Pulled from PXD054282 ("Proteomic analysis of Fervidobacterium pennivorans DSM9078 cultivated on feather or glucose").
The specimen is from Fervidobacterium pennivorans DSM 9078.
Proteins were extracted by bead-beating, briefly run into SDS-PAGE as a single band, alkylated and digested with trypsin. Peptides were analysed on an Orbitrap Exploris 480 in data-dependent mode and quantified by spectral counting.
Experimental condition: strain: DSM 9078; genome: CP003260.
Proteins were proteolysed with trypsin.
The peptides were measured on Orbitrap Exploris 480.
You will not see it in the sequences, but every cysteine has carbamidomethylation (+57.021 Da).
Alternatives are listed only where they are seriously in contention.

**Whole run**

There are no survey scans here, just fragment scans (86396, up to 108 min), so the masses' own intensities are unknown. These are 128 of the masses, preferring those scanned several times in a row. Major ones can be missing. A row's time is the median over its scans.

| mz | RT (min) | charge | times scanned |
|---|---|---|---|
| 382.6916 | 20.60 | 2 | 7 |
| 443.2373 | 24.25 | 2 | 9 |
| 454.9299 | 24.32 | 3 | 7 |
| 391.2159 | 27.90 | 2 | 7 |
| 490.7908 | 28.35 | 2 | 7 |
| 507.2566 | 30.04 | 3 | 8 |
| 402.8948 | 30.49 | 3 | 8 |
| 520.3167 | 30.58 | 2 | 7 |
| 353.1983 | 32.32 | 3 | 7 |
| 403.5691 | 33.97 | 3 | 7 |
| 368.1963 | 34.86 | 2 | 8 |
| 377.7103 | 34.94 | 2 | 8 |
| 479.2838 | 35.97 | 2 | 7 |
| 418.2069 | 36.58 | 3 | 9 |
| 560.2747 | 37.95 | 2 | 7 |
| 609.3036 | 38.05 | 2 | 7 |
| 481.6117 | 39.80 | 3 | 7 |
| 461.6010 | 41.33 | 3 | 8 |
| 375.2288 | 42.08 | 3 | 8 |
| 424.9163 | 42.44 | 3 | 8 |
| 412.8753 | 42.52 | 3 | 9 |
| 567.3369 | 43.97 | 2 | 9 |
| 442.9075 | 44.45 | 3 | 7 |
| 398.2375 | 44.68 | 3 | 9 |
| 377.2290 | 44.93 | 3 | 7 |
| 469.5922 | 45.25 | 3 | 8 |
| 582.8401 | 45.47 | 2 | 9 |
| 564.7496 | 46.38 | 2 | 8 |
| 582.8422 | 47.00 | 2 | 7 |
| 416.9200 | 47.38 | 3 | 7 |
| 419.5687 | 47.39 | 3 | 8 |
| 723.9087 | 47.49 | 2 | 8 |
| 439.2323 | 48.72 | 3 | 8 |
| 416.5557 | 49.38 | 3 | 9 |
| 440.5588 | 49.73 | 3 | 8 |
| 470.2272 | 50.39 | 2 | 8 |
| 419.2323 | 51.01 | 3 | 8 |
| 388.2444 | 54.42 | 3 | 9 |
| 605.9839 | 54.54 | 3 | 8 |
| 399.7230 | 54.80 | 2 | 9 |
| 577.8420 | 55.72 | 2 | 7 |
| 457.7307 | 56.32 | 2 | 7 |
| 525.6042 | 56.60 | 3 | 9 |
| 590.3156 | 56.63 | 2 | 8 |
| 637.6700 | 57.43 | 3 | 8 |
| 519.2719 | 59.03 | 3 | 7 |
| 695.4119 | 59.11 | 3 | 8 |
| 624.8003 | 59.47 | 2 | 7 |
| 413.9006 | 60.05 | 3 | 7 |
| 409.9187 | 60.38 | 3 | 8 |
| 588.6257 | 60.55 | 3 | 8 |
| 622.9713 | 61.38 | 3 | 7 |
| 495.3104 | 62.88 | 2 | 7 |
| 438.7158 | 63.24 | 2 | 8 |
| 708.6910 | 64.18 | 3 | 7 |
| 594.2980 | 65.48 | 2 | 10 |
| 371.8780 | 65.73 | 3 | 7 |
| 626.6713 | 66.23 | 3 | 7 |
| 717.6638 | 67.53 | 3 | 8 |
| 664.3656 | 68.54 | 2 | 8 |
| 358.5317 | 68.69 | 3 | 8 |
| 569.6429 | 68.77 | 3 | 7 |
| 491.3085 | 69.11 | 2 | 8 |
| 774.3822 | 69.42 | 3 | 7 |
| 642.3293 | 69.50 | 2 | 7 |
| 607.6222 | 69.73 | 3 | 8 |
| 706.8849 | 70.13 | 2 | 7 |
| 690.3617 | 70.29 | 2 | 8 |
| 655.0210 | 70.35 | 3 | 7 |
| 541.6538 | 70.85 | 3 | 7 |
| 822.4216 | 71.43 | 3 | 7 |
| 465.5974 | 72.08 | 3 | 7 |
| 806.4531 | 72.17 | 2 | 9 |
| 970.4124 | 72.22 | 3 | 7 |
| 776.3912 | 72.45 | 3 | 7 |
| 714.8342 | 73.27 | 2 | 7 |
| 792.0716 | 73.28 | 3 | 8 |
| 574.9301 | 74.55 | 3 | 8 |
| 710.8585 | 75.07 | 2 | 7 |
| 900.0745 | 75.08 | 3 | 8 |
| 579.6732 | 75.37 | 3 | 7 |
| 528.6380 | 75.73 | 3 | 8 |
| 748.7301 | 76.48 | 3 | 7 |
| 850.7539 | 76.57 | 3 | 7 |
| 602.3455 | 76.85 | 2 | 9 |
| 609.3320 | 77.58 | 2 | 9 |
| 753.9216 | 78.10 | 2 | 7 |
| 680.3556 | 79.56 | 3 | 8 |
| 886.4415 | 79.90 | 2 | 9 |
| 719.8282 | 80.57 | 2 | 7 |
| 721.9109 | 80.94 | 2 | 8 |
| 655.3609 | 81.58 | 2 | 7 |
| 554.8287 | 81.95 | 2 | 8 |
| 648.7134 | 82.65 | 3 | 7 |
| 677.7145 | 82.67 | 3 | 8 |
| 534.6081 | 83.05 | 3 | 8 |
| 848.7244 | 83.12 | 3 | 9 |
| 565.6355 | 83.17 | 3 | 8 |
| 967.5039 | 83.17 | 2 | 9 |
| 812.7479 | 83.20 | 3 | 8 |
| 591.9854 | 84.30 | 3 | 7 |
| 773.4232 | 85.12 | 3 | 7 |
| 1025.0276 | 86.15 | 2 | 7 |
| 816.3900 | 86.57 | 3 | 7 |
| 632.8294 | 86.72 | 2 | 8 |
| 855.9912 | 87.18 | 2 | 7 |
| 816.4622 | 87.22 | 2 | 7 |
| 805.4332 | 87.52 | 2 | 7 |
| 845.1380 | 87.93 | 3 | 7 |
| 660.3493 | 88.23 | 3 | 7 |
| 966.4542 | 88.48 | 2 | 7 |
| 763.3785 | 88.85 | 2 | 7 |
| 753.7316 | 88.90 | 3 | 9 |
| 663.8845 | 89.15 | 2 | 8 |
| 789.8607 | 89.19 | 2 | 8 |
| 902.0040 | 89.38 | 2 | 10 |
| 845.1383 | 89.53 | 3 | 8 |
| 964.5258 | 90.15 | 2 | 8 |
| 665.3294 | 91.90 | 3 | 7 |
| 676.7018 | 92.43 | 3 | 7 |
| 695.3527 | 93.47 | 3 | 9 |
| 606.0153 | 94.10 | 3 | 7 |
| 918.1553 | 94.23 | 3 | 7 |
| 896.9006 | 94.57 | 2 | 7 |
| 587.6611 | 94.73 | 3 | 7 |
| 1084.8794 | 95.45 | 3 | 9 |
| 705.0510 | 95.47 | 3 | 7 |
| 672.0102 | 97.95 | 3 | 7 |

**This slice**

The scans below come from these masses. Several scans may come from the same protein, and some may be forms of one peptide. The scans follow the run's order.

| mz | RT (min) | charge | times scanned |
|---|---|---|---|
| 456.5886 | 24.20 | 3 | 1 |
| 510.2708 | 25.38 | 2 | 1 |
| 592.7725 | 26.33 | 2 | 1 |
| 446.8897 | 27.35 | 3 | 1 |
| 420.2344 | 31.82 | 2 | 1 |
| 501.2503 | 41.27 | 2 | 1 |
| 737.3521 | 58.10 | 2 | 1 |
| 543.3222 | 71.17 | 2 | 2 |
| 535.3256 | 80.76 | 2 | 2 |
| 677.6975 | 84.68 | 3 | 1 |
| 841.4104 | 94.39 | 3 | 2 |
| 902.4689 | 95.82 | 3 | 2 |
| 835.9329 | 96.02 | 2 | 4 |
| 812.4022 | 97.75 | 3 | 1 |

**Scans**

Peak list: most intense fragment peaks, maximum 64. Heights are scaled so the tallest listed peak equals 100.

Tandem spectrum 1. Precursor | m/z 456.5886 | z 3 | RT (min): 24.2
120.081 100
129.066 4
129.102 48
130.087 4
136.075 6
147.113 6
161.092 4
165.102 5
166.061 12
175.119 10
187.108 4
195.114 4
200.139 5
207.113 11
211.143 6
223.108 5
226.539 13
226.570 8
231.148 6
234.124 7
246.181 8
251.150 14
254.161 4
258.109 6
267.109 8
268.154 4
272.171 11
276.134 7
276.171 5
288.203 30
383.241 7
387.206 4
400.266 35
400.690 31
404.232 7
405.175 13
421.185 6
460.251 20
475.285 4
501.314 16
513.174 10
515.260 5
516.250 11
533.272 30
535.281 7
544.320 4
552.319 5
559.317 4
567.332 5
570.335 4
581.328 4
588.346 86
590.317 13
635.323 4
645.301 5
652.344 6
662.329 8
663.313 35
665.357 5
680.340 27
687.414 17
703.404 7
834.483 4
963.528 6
Peptide call: KFQEFVSTPRK at M+1, probable
Explained peaks:
- immonium F, 120.081
- y5, 588.346
- y1-H2O, 129.102
- b5-NH3, 663.313
- y3, 400.266
- b4, 533.272
- b5, 680.340
- y6, 687.414
- y4, 501.314
- internal FQE, 405.175
- b4-NH3, 516.250
- b5-H2O, 662.329
- y3-NH3, 383.241
- internal FQ, 276.134
- b3, 404.232
- internal QE, 258.109
- a5, 652.344
- y1, 147.113
- y8, 963.528
- b4-H2O, 515.260
- b2, 276.171
- y5-H2O, 570.335
- internal VS, 187.108
- y7, 834.483
- b3-NH3, 387.206
- y1-NH3, 130.087
- internal PR, 254.161

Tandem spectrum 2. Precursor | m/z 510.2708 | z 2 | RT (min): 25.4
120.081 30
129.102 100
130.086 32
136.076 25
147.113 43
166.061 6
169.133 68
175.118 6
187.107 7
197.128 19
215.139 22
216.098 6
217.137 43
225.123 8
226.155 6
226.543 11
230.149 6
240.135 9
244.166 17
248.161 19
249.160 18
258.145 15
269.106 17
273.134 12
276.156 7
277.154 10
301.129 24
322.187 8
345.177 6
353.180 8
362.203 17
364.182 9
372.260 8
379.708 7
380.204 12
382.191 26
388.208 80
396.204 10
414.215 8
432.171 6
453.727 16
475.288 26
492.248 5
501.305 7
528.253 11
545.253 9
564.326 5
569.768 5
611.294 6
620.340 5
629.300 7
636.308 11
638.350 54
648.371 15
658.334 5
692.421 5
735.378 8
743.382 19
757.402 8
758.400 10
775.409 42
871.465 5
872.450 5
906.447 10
Peptide call: LMHYLNTK, confident
Explained peaks:
- y1-H2O, 129.102
- y6^2, 388.208
- y5, 638.350
- y1, 147.113
- a2, 217.137
- y6, 775.409
- y1-NH3, 130.086
- y4, 475.288
- b3, 382.191
- immonium Y, 136.076
- internal HY, 301.129
- y2, 248.161
- internal YL-CO, 249.160
- internal MH, 269.106
- y3, 362.203
- y7^2, 453.727
- internal HY-CO, 273.134
- internal HYLN, 528.253
- y7, 906.447
- internal YL, 277.154
- b4, 545.253
- b3-H2O, 364.182
- y6-H2O, 757.402
- internal HYL, 414.215
- y2-H2O, 230.149
- internal MHY, 432.171
- y3-NH3, 345.177
- internal NT, 216.098
- y5-H2O, 620.340
- internal YLNT, 492.248
- b5, 658.334
Likely also present: ELQFEKPK [z=2] - y2 244.166, y3 372.260, y4 501.305, y5 648.371, b7 872.450

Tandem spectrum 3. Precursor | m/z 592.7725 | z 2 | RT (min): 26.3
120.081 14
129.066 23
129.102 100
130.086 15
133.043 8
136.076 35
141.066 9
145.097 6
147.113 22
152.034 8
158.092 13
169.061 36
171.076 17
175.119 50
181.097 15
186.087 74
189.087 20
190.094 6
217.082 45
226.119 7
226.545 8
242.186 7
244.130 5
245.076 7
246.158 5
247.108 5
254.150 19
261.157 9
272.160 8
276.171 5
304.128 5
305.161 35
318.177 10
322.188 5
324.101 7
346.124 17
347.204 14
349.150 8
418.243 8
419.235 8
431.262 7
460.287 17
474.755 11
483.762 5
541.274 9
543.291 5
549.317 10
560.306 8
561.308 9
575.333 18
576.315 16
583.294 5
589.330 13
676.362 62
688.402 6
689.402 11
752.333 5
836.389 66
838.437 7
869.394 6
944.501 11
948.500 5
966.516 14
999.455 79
Peptide call: GQYCSEITAR, confident
Explained peaks:
- y8, 999.455
- b2, 186.087
- y7, 836.389
- y6, 676.362
- y1, 175.119
- internal SE, 217.082
- b2-NH3, 169.061
- immonium Y, 136.076
- internal SE-CO, 189.087
- y4, 460.287
- y3, 347.204
- y5, 589.330
- a2, 158.092
- b3, 349.150
- immonium C(cam), 133.043
- internal YC, 324.101
- y2, 246.158

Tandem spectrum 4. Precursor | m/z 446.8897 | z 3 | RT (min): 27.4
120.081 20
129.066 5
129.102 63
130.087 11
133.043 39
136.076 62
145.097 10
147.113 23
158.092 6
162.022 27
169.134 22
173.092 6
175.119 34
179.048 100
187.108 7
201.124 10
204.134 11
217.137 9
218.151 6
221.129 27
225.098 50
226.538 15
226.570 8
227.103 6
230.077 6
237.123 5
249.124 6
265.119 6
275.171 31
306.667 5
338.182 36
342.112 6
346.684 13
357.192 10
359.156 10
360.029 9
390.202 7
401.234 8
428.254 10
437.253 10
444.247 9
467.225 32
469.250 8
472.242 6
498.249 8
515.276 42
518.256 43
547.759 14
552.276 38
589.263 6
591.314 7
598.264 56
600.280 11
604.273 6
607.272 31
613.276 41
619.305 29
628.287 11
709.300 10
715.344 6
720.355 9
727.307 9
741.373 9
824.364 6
Peptide call: TFKDDITAGDGAK, confident
Explained peaks:
- y1-H2O, 129.102
- y6, 518.256
- y3, 275.171
- b5, 607.272
- y7, 619.305
- a2, 221.129
- y1, 147.113
- immonium F, 120.081
- y1-NH3, 130.087
- y2-NH3, 201.124
- internal KDD, 359.156
- b6, 720.355
- y4, 390.202
- y2, 218.151
- b2, 249.124
- internal KDDI, 472.242
- b5-H2O, 589.263
- internal GDG, 230.077

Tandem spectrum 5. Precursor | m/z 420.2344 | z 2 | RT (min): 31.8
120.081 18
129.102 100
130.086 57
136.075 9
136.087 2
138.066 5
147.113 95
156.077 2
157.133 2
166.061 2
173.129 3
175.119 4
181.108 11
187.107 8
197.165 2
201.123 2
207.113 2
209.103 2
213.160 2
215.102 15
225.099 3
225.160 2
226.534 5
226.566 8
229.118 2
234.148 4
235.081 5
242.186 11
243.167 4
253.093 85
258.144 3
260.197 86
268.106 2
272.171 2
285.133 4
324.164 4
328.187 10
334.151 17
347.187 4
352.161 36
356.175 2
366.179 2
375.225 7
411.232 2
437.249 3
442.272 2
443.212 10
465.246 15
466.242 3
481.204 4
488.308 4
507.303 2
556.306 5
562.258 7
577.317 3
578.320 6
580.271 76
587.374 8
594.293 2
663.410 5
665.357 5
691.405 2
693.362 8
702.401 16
Peptide call: HDVLDLK, confident
Explained peaks:
- y1-H2O, 129.102
- y1, 147.113
- y2, 260.197
- b2, 253.093
- b5, 580.271
- y1-NH3, 130.086
- b3, 352.161
- b3-H2O, 334.151
- y6, 702.401
- internal DV, 215.102
- b4, 465.246
- y2-H2O, 242.186
- internal DVLD, 443.212
- internal DVL, 328.187
- b6, 693.362
- internal DV-CO, 187.107
- y5, 587.374
- y3, 375.225
- b5-H2O, 562.258
- a6, 665.357
- b2-H2O, 235.081
- a3, 324.164
- y4, 488.308
- y2-NH3, 243.167
- a2, 225.099
- a4, 437.249
- internal LD-CO, 201.123
- internal LD, 229.118
- parent-H2O^2, 411.232
- internal VL, 213.160

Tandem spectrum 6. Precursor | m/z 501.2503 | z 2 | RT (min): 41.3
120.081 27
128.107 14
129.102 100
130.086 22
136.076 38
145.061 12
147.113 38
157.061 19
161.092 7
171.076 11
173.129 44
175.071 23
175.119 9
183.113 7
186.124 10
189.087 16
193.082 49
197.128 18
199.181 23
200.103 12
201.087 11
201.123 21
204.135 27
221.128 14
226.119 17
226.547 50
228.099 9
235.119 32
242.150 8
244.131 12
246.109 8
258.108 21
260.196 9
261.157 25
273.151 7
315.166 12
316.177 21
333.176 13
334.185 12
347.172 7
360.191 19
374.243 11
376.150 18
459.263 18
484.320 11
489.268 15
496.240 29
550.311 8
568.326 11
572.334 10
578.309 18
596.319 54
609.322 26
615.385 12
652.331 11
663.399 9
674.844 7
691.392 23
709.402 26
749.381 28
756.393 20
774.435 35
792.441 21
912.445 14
Peptide call: SGTFLYEGK, confident
Explained peaks:
- y1-H2O, 129.102
- y1, 147.113
- immonium Y, 136.076
- y4, 496.240
- immonium F, 120.081
- y2, 204.135
- y5, 609.322
- y1-NH3, 130.086
- y6, 756.393
- y3, 333.176
- b2, 145.061
- y3-H2O, 315.166
- y2-H2O, 186.124
- b3-H2O, 228.099
- b3, 246.109

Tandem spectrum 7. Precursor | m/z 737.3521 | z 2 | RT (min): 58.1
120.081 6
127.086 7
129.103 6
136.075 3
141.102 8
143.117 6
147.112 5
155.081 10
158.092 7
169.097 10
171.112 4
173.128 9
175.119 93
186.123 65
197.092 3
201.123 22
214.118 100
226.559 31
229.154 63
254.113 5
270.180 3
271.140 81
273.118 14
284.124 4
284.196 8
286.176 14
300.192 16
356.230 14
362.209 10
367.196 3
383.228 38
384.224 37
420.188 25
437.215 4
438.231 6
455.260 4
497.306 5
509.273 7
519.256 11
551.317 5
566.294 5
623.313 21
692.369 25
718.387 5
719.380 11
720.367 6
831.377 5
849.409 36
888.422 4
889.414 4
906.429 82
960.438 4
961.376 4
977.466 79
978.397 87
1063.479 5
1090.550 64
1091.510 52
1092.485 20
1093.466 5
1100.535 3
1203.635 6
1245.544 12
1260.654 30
Peptide call: RYGGNEGEDLPGPL, possible
Explained peaks:
- b9, 978.397
- y2, 229.154
- y4, 383.228
- y3, 286.176
- b12, 1245.544
- immonium Y, 136.075

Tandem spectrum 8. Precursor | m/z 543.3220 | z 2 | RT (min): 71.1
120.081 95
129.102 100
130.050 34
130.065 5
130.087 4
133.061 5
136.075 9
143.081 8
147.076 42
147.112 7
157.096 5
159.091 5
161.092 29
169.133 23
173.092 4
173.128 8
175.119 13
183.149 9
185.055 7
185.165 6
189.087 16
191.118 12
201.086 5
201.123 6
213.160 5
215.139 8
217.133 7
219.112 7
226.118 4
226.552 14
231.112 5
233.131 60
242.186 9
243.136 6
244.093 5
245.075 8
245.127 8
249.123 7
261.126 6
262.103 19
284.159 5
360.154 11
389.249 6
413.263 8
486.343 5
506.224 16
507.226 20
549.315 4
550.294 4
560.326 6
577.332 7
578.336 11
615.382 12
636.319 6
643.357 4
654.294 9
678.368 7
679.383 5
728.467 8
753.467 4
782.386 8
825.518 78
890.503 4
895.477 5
Peptide call: M[Oxidation]IPLEVIVR, confident
Explained peaks:
- y7, 825.518
- a2, 233.131
- y1, 175.119
- y5, 615.382
- y7^2, 413.263
- y6, 728.467
- b2, 261.126
- y4, 486.343

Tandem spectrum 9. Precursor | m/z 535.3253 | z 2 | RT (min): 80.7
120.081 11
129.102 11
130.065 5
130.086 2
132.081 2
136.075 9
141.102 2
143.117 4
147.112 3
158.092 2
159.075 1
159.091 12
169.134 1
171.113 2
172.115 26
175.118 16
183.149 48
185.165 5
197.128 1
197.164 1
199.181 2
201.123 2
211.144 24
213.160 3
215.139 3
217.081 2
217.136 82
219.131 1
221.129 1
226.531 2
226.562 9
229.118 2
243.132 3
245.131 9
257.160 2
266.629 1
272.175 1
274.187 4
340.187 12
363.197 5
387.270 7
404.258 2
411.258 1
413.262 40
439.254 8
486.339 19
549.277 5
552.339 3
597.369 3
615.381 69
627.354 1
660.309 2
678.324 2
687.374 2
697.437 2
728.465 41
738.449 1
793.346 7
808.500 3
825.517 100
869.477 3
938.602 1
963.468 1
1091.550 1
Against scan 8, the neutral mass is about 15.99 Da lighter. Recurring here: that scan's y1, y4, y5, y6, y7 and y7^2. Shifted by that mass: that scan's b2 to 245.131.
Peptide call: MIPLEVIVR, confident
Explained peaks:
- y7, 825.517
- a2, 217.136
- y5, 615.381
- internal IP-CO, 183.149
- y6, 728.465
- y7^2, 413.262
- internal IP, 211.144
- y4, 486.339
- y1, 175.118
- internal PLE, 340.187
- b2, 245.131
- internal PLEV, 439.254
- y3, 387.270
- internal VI-CO, 185.165
- y2, 274.187
- internal PLEVI, 552.339
- y5-H2O, 597.369
- internal LE, 243.132
- internal LE-CO, 215.139
- internal VI, 213.160
- y2-NH3, 257.160
- internal EV-CO, 201.123
- y1-NH3, 158.092
- internal EV, 229.118
- y7-H2O^2, 404.258
- y8, 938.602
Likely also present: KVIIWGIDEWSTR [z=3] - y3 363.197, y4 549.277, y5 678.324, b6 697.437, y6 793.346

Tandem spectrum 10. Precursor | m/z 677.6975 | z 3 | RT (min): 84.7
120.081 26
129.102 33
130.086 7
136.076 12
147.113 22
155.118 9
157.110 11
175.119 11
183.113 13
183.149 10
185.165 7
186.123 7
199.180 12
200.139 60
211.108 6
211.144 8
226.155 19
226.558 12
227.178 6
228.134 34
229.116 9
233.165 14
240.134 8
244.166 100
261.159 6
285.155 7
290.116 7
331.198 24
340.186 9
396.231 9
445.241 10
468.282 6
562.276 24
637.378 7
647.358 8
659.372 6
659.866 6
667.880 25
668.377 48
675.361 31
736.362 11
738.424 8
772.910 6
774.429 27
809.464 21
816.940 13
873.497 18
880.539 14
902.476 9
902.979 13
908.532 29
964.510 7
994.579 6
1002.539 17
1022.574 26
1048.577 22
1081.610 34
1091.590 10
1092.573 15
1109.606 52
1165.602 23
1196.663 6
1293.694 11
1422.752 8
Peptide call: NLGNPLEKYEVVLNLCR, likely; alternatively NLGNPIEKYEVVLNLCR, unlikely
I/L variants: identical fragment masses.
Explained peaks (best match):
- a2, 200.139
- b2, 228.134
- y5, 675.361
- y6, 774.429
- y4, 562.276
- y9, 1165.602
- y7, 873.497
- y8, 1002.539
- y13^2, 816.940
- y15^2+i, 902.979
- immonium Y, 136.076
- y1, 175.119
- y10, 1293.694
- y1-H2O, 157.110
- y15^2, 902.476
- internal PLE, 340.186
- y10^2, 647.358
- y11, 1422.752
- b3, 285.155
- b2-NH3, 211.108
- internal PLEK, 468.282

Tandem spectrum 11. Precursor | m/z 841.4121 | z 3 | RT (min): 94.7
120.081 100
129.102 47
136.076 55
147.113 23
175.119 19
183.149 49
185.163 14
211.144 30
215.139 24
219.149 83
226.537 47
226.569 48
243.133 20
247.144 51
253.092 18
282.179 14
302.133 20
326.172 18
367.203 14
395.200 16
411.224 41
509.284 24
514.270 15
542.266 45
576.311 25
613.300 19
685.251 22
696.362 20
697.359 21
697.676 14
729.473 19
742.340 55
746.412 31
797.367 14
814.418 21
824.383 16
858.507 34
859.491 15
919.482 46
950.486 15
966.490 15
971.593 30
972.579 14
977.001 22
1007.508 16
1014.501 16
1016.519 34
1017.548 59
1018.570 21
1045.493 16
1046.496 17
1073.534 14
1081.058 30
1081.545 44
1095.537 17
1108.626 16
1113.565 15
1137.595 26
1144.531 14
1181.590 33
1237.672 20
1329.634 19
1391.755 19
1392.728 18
Peptide call: SDVMHDPLMCVEHLEALGILSR, probable
Explained peaks:
- y16^2, 919.482
- y8, 858.507
- y9, 971.593
- b6, 685.251
- y17^2, 977.001
- y14^2, 814.418
- b3, 302.133
- y11, 1237.672
- y7, 729.473
- y1, 175.119
- y10, 1108.626

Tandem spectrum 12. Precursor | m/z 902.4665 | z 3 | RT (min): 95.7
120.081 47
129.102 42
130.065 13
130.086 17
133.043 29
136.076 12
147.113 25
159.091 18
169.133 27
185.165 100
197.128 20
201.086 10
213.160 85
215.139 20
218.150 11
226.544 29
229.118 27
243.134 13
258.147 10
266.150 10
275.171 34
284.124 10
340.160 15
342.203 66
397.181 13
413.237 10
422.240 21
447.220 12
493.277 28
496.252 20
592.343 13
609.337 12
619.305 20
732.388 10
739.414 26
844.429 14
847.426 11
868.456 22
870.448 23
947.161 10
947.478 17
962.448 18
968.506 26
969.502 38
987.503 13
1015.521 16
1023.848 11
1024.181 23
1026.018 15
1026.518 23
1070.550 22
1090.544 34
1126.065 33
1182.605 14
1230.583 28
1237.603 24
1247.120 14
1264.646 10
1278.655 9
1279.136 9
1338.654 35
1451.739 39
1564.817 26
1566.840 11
Compared with scan 4, this peptide measures about 1366.73 Da heavier. Shared peaks include that scan's y1, y2, y3 and y7.
Peptide call: IVELAEDGQSVILTFKDDITAGDGAK, confident
Explained peaks:
- a2, 185.165
- b2, 213.160
- b3, 342.203
- immonium F, 120.081
- y1-H2O, 129.102
- y14, 1451.739
- y13, 1338.654
- y11, 1090.544
- y3, 275.171
- y22^2, 1126.065
- internal VE, 229.118
- y15, 1564.817
- y19^2, 968.506
- y1, 147.113
- y12, 1237.603
- y20^2+i, 1026.518
- y7, 619.305
- internal LT, 215.139
- internal LT-H2O, 197.128
- y10, 962.448
- y1-NH3, 130.086
- y20^2, 1026.018
- y23^2, 1182.605
- y24^2, 1247.120
- b18^2, 987.503
- internal EL, 243.134
- y5, 447.220
- y2, 218.150
- internal VELA, 413.237
- y3-NH3, 258.147
- y8, 732.388
- internal AE, 201.086

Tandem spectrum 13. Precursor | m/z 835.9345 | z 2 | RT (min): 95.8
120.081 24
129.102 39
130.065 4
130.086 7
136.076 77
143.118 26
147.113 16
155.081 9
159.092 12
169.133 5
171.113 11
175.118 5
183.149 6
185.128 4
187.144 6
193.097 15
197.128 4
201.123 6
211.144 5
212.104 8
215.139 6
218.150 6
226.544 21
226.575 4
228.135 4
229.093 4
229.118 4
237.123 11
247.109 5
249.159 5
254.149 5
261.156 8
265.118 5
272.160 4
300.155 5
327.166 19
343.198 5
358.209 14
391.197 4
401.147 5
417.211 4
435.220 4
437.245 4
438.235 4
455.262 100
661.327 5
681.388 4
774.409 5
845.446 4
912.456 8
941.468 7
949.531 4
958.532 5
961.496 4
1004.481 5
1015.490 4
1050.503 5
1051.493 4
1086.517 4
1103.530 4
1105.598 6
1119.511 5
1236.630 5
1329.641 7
Peptide call: GIYTMFLNYIPPNK, probable
Explained peaks:
- y4, 455.262
- immonium Y, 136.076
- y1-H2O, 129.102
- a2, 143.118
- immonium F, 120.081
- y1, 147.113
- y3, 358.209
- b2, 171.113
- internal YT-CO, 237.123
- y2, 261.156
- internal PN, 212.104
- y1-NH3, 130.086
- y9, 1105.598
- internal IP-CO, 183.149
- y8, 958.532
- y10, 1236.630
- internal IP, 211.144
- internal YT-H2O, 247.109
- internal YT, 265.118
- internal LN, 228.135
- internal LNY, 391.197
- y7, 845.446
- y4-NH3, 438.235
- b4, 435.220
- b4-H2O, 417.211
- b9, 1103.530

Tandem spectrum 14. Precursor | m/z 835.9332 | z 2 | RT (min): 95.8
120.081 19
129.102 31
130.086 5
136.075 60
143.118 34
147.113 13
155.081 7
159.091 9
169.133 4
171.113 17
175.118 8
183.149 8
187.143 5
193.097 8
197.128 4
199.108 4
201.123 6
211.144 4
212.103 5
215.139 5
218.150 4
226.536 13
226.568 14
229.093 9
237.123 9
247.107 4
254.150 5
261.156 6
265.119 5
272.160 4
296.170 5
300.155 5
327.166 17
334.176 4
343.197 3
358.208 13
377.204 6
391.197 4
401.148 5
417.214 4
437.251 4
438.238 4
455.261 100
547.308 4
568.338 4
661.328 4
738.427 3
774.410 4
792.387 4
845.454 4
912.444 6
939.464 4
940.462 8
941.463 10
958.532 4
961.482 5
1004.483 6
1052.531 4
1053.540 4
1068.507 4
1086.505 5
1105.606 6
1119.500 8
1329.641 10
The same precursor as scan 13 and at about the same time. Recurring here: that scan's b2, y1, y2, y3, y4, y7, y8 and y9.
Peptide call: GIYTMFLNYIPPNK, confident
Explained peaks:
- y4, 455.261
- immonium Y, 136.075
- a2, 143.118
- y1-H2O, 129.102
- immonium F, 120.081
- b2, 171.113
- y3, 358.208
- y1, 147.113
- internal YT-CO, 237.123
- b8, 940.462
- internal IP-CO, 183.149
- y2, 261.156
- y9, 1105.606
- b9-NH3, 1086.505
- y1-NH3, 130.086
- internal PN, 212.103
- internal YT, 265.119
- y4-H2O, 437.251
- y5, 568.338
- b3, 334.176
- y7, 845.454
- y4-NH3, 438.238
- b4-H2O, 417.214
- internal LNY, 391.197
- internal YT-H2O, 247.107
- internal IP, 211.144
- y8, 958.532

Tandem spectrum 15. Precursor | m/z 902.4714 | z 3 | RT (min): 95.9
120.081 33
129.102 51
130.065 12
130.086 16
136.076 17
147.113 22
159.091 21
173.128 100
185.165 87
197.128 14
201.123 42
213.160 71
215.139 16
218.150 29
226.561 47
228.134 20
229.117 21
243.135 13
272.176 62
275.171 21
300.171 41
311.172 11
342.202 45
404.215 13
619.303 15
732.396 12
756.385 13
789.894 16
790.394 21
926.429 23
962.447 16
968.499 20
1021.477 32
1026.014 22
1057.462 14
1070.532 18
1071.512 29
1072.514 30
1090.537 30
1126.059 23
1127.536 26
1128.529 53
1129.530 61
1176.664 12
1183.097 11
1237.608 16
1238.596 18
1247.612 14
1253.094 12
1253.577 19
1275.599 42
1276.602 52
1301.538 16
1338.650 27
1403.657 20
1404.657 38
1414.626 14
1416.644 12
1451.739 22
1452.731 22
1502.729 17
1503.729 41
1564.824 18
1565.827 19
Same precursor as scan 12 and at about the same time. Shared peaks include that scan's y11, y12, y13, y14, y15, y19^2, y20^2 and y22^2.
Peptide call: IVELAEDGQSVILTFKDDITAGDGAK, confident
Explained peaks:
- a2, 185.165
- b2, 213.160
- y1-H2O, 129.102
- b3, 342.202
- y2-NH3, 201.123
- immonium F, 120.081
- y11-H2O, 1072.514
- y11, 1090.537
- y2, 218.150
- y13, 1338.650
- y22^2, 1126.059
- y1, 147.113
- y14+i, 1452.731
- y20^2, 1026.014
- y14, 1451.739
- y3, 275.171
- y19^2, 968.499
- y15+i, 1565.827
- y15, 1564.824
- y24-NH3^2, 1238.596
- y10, 962.447
- y12, 1237.608
- y1-NH3, 130.086
- y7, 619.303
- y8, 732.396
Likely also present: SITDEEFKNKVLDEMYEVMGEAK [z=3] - y4 404.215, y8 926.429, y9 1057.462, y11 1301.538, y12 1414.626

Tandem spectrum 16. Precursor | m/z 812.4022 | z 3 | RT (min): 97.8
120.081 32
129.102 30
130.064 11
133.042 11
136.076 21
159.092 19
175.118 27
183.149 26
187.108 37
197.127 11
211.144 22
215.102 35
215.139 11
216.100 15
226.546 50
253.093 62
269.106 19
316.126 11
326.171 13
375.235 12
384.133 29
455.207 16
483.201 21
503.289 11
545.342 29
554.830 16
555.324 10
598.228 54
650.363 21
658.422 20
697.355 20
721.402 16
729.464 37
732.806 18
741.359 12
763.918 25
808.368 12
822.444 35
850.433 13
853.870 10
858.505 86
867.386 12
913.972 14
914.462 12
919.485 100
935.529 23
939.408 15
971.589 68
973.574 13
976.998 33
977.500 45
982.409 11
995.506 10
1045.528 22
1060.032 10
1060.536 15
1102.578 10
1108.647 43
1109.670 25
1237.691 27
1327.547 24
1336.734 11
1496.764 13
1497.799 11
Relative to scan 11, the neutral mass is about 87.03 Da lighter. Shared peaks include scan 11's y1, y7, y8, y9, y10, y11, y16^2 and y17^2. Shifted by that mass: scan 11's b3 to 215.102 (b2 here), b6 to 598.228 (b5 here).
Peptide call: DVMHDPLMCVEHLEALGILSR, confident
Explained peaks:
- y16^2, 919.485
- y8, 858.505
- y9, 971.589
- internal HD, 253.093
- b5, 598.228
- y17^2+i, 977.500
- y10, 1108.647
- y7, 729.464
- a2, 187.108
- b2, 215.102
- y17^2, 976.998
- internal MHD, 384.133
- y5, 545.342
- y1, 175.118
- y11, 1237.691
- internal PL-CO, 183.149
- b11, 1327.547
- y18^2, 1045.528
- internal PL, 211.144
- b4, 483.201
- y18^3, 697.355
- y6, 658.422
- internal MH, 269.106
- b12^2, 732.806
- y10^2, 554.830
- a4, 455.207
- b8, 939.408
- internal DPL, 326.171
- y3, 375.235
- b7, 808.368
- immonium C(cam), 133.042
- b14^2, 853.870

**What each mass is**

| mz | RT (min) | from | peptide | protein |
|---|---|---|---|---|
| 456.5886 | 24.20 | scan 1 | KFQEFVSTPRK at M+1 | ABC-type dipeptide transport system, periplasmic component (H9UBI5) |
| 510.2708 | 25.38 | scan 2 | LMHYLNTK | purC |
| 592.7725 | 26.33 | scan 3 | GQYCSEITAR | purC |
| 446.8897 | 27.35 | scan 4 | TFKDDITAGDGAK | purC |
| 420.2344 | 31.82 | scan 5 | HDVLDLK | purC |
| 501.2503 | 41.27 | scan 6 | SGTFLYEGK | purC |
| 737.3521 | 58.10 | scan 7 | RYGGNEGEDLPGPL (only a guess) | purC, if the peptide is right |
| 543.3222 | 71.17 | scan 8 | M[Oxidation]IPLEVIVR | purC |
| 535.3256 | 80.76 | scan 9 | MIPLEVIVR | purC |
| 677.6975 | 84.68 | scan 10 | NLGNPLEKYEVVLNLCR (I or L uncertain) | purC |
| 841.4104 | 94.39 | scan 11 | SDVMHDPLMCVEHLEALGILSR | purC |
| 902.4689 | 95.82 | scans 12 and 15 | IVELAEDGQSVILTFKDDITAGDGAK | purC |
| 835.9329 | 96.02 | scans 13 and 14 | GIYTMFLNYIPPNK | purC |
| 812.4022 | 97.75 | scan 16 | DVMHDPLMCVEHLEALGILSR | purC |

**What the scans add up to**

- Scans 2, 3, 4, 5, 6, 8, 9, 10, 11, 12, 13, 14, 15 and 16: 11 peptides of Phosphoribosylaminoimidazole-succinocarboxamide synthase (purC, H9UD56). These scans cover residues 2-10, 13-77, 85-93, 123-144 and 215-231 of its 235 residues. Scan 7 may belong here too.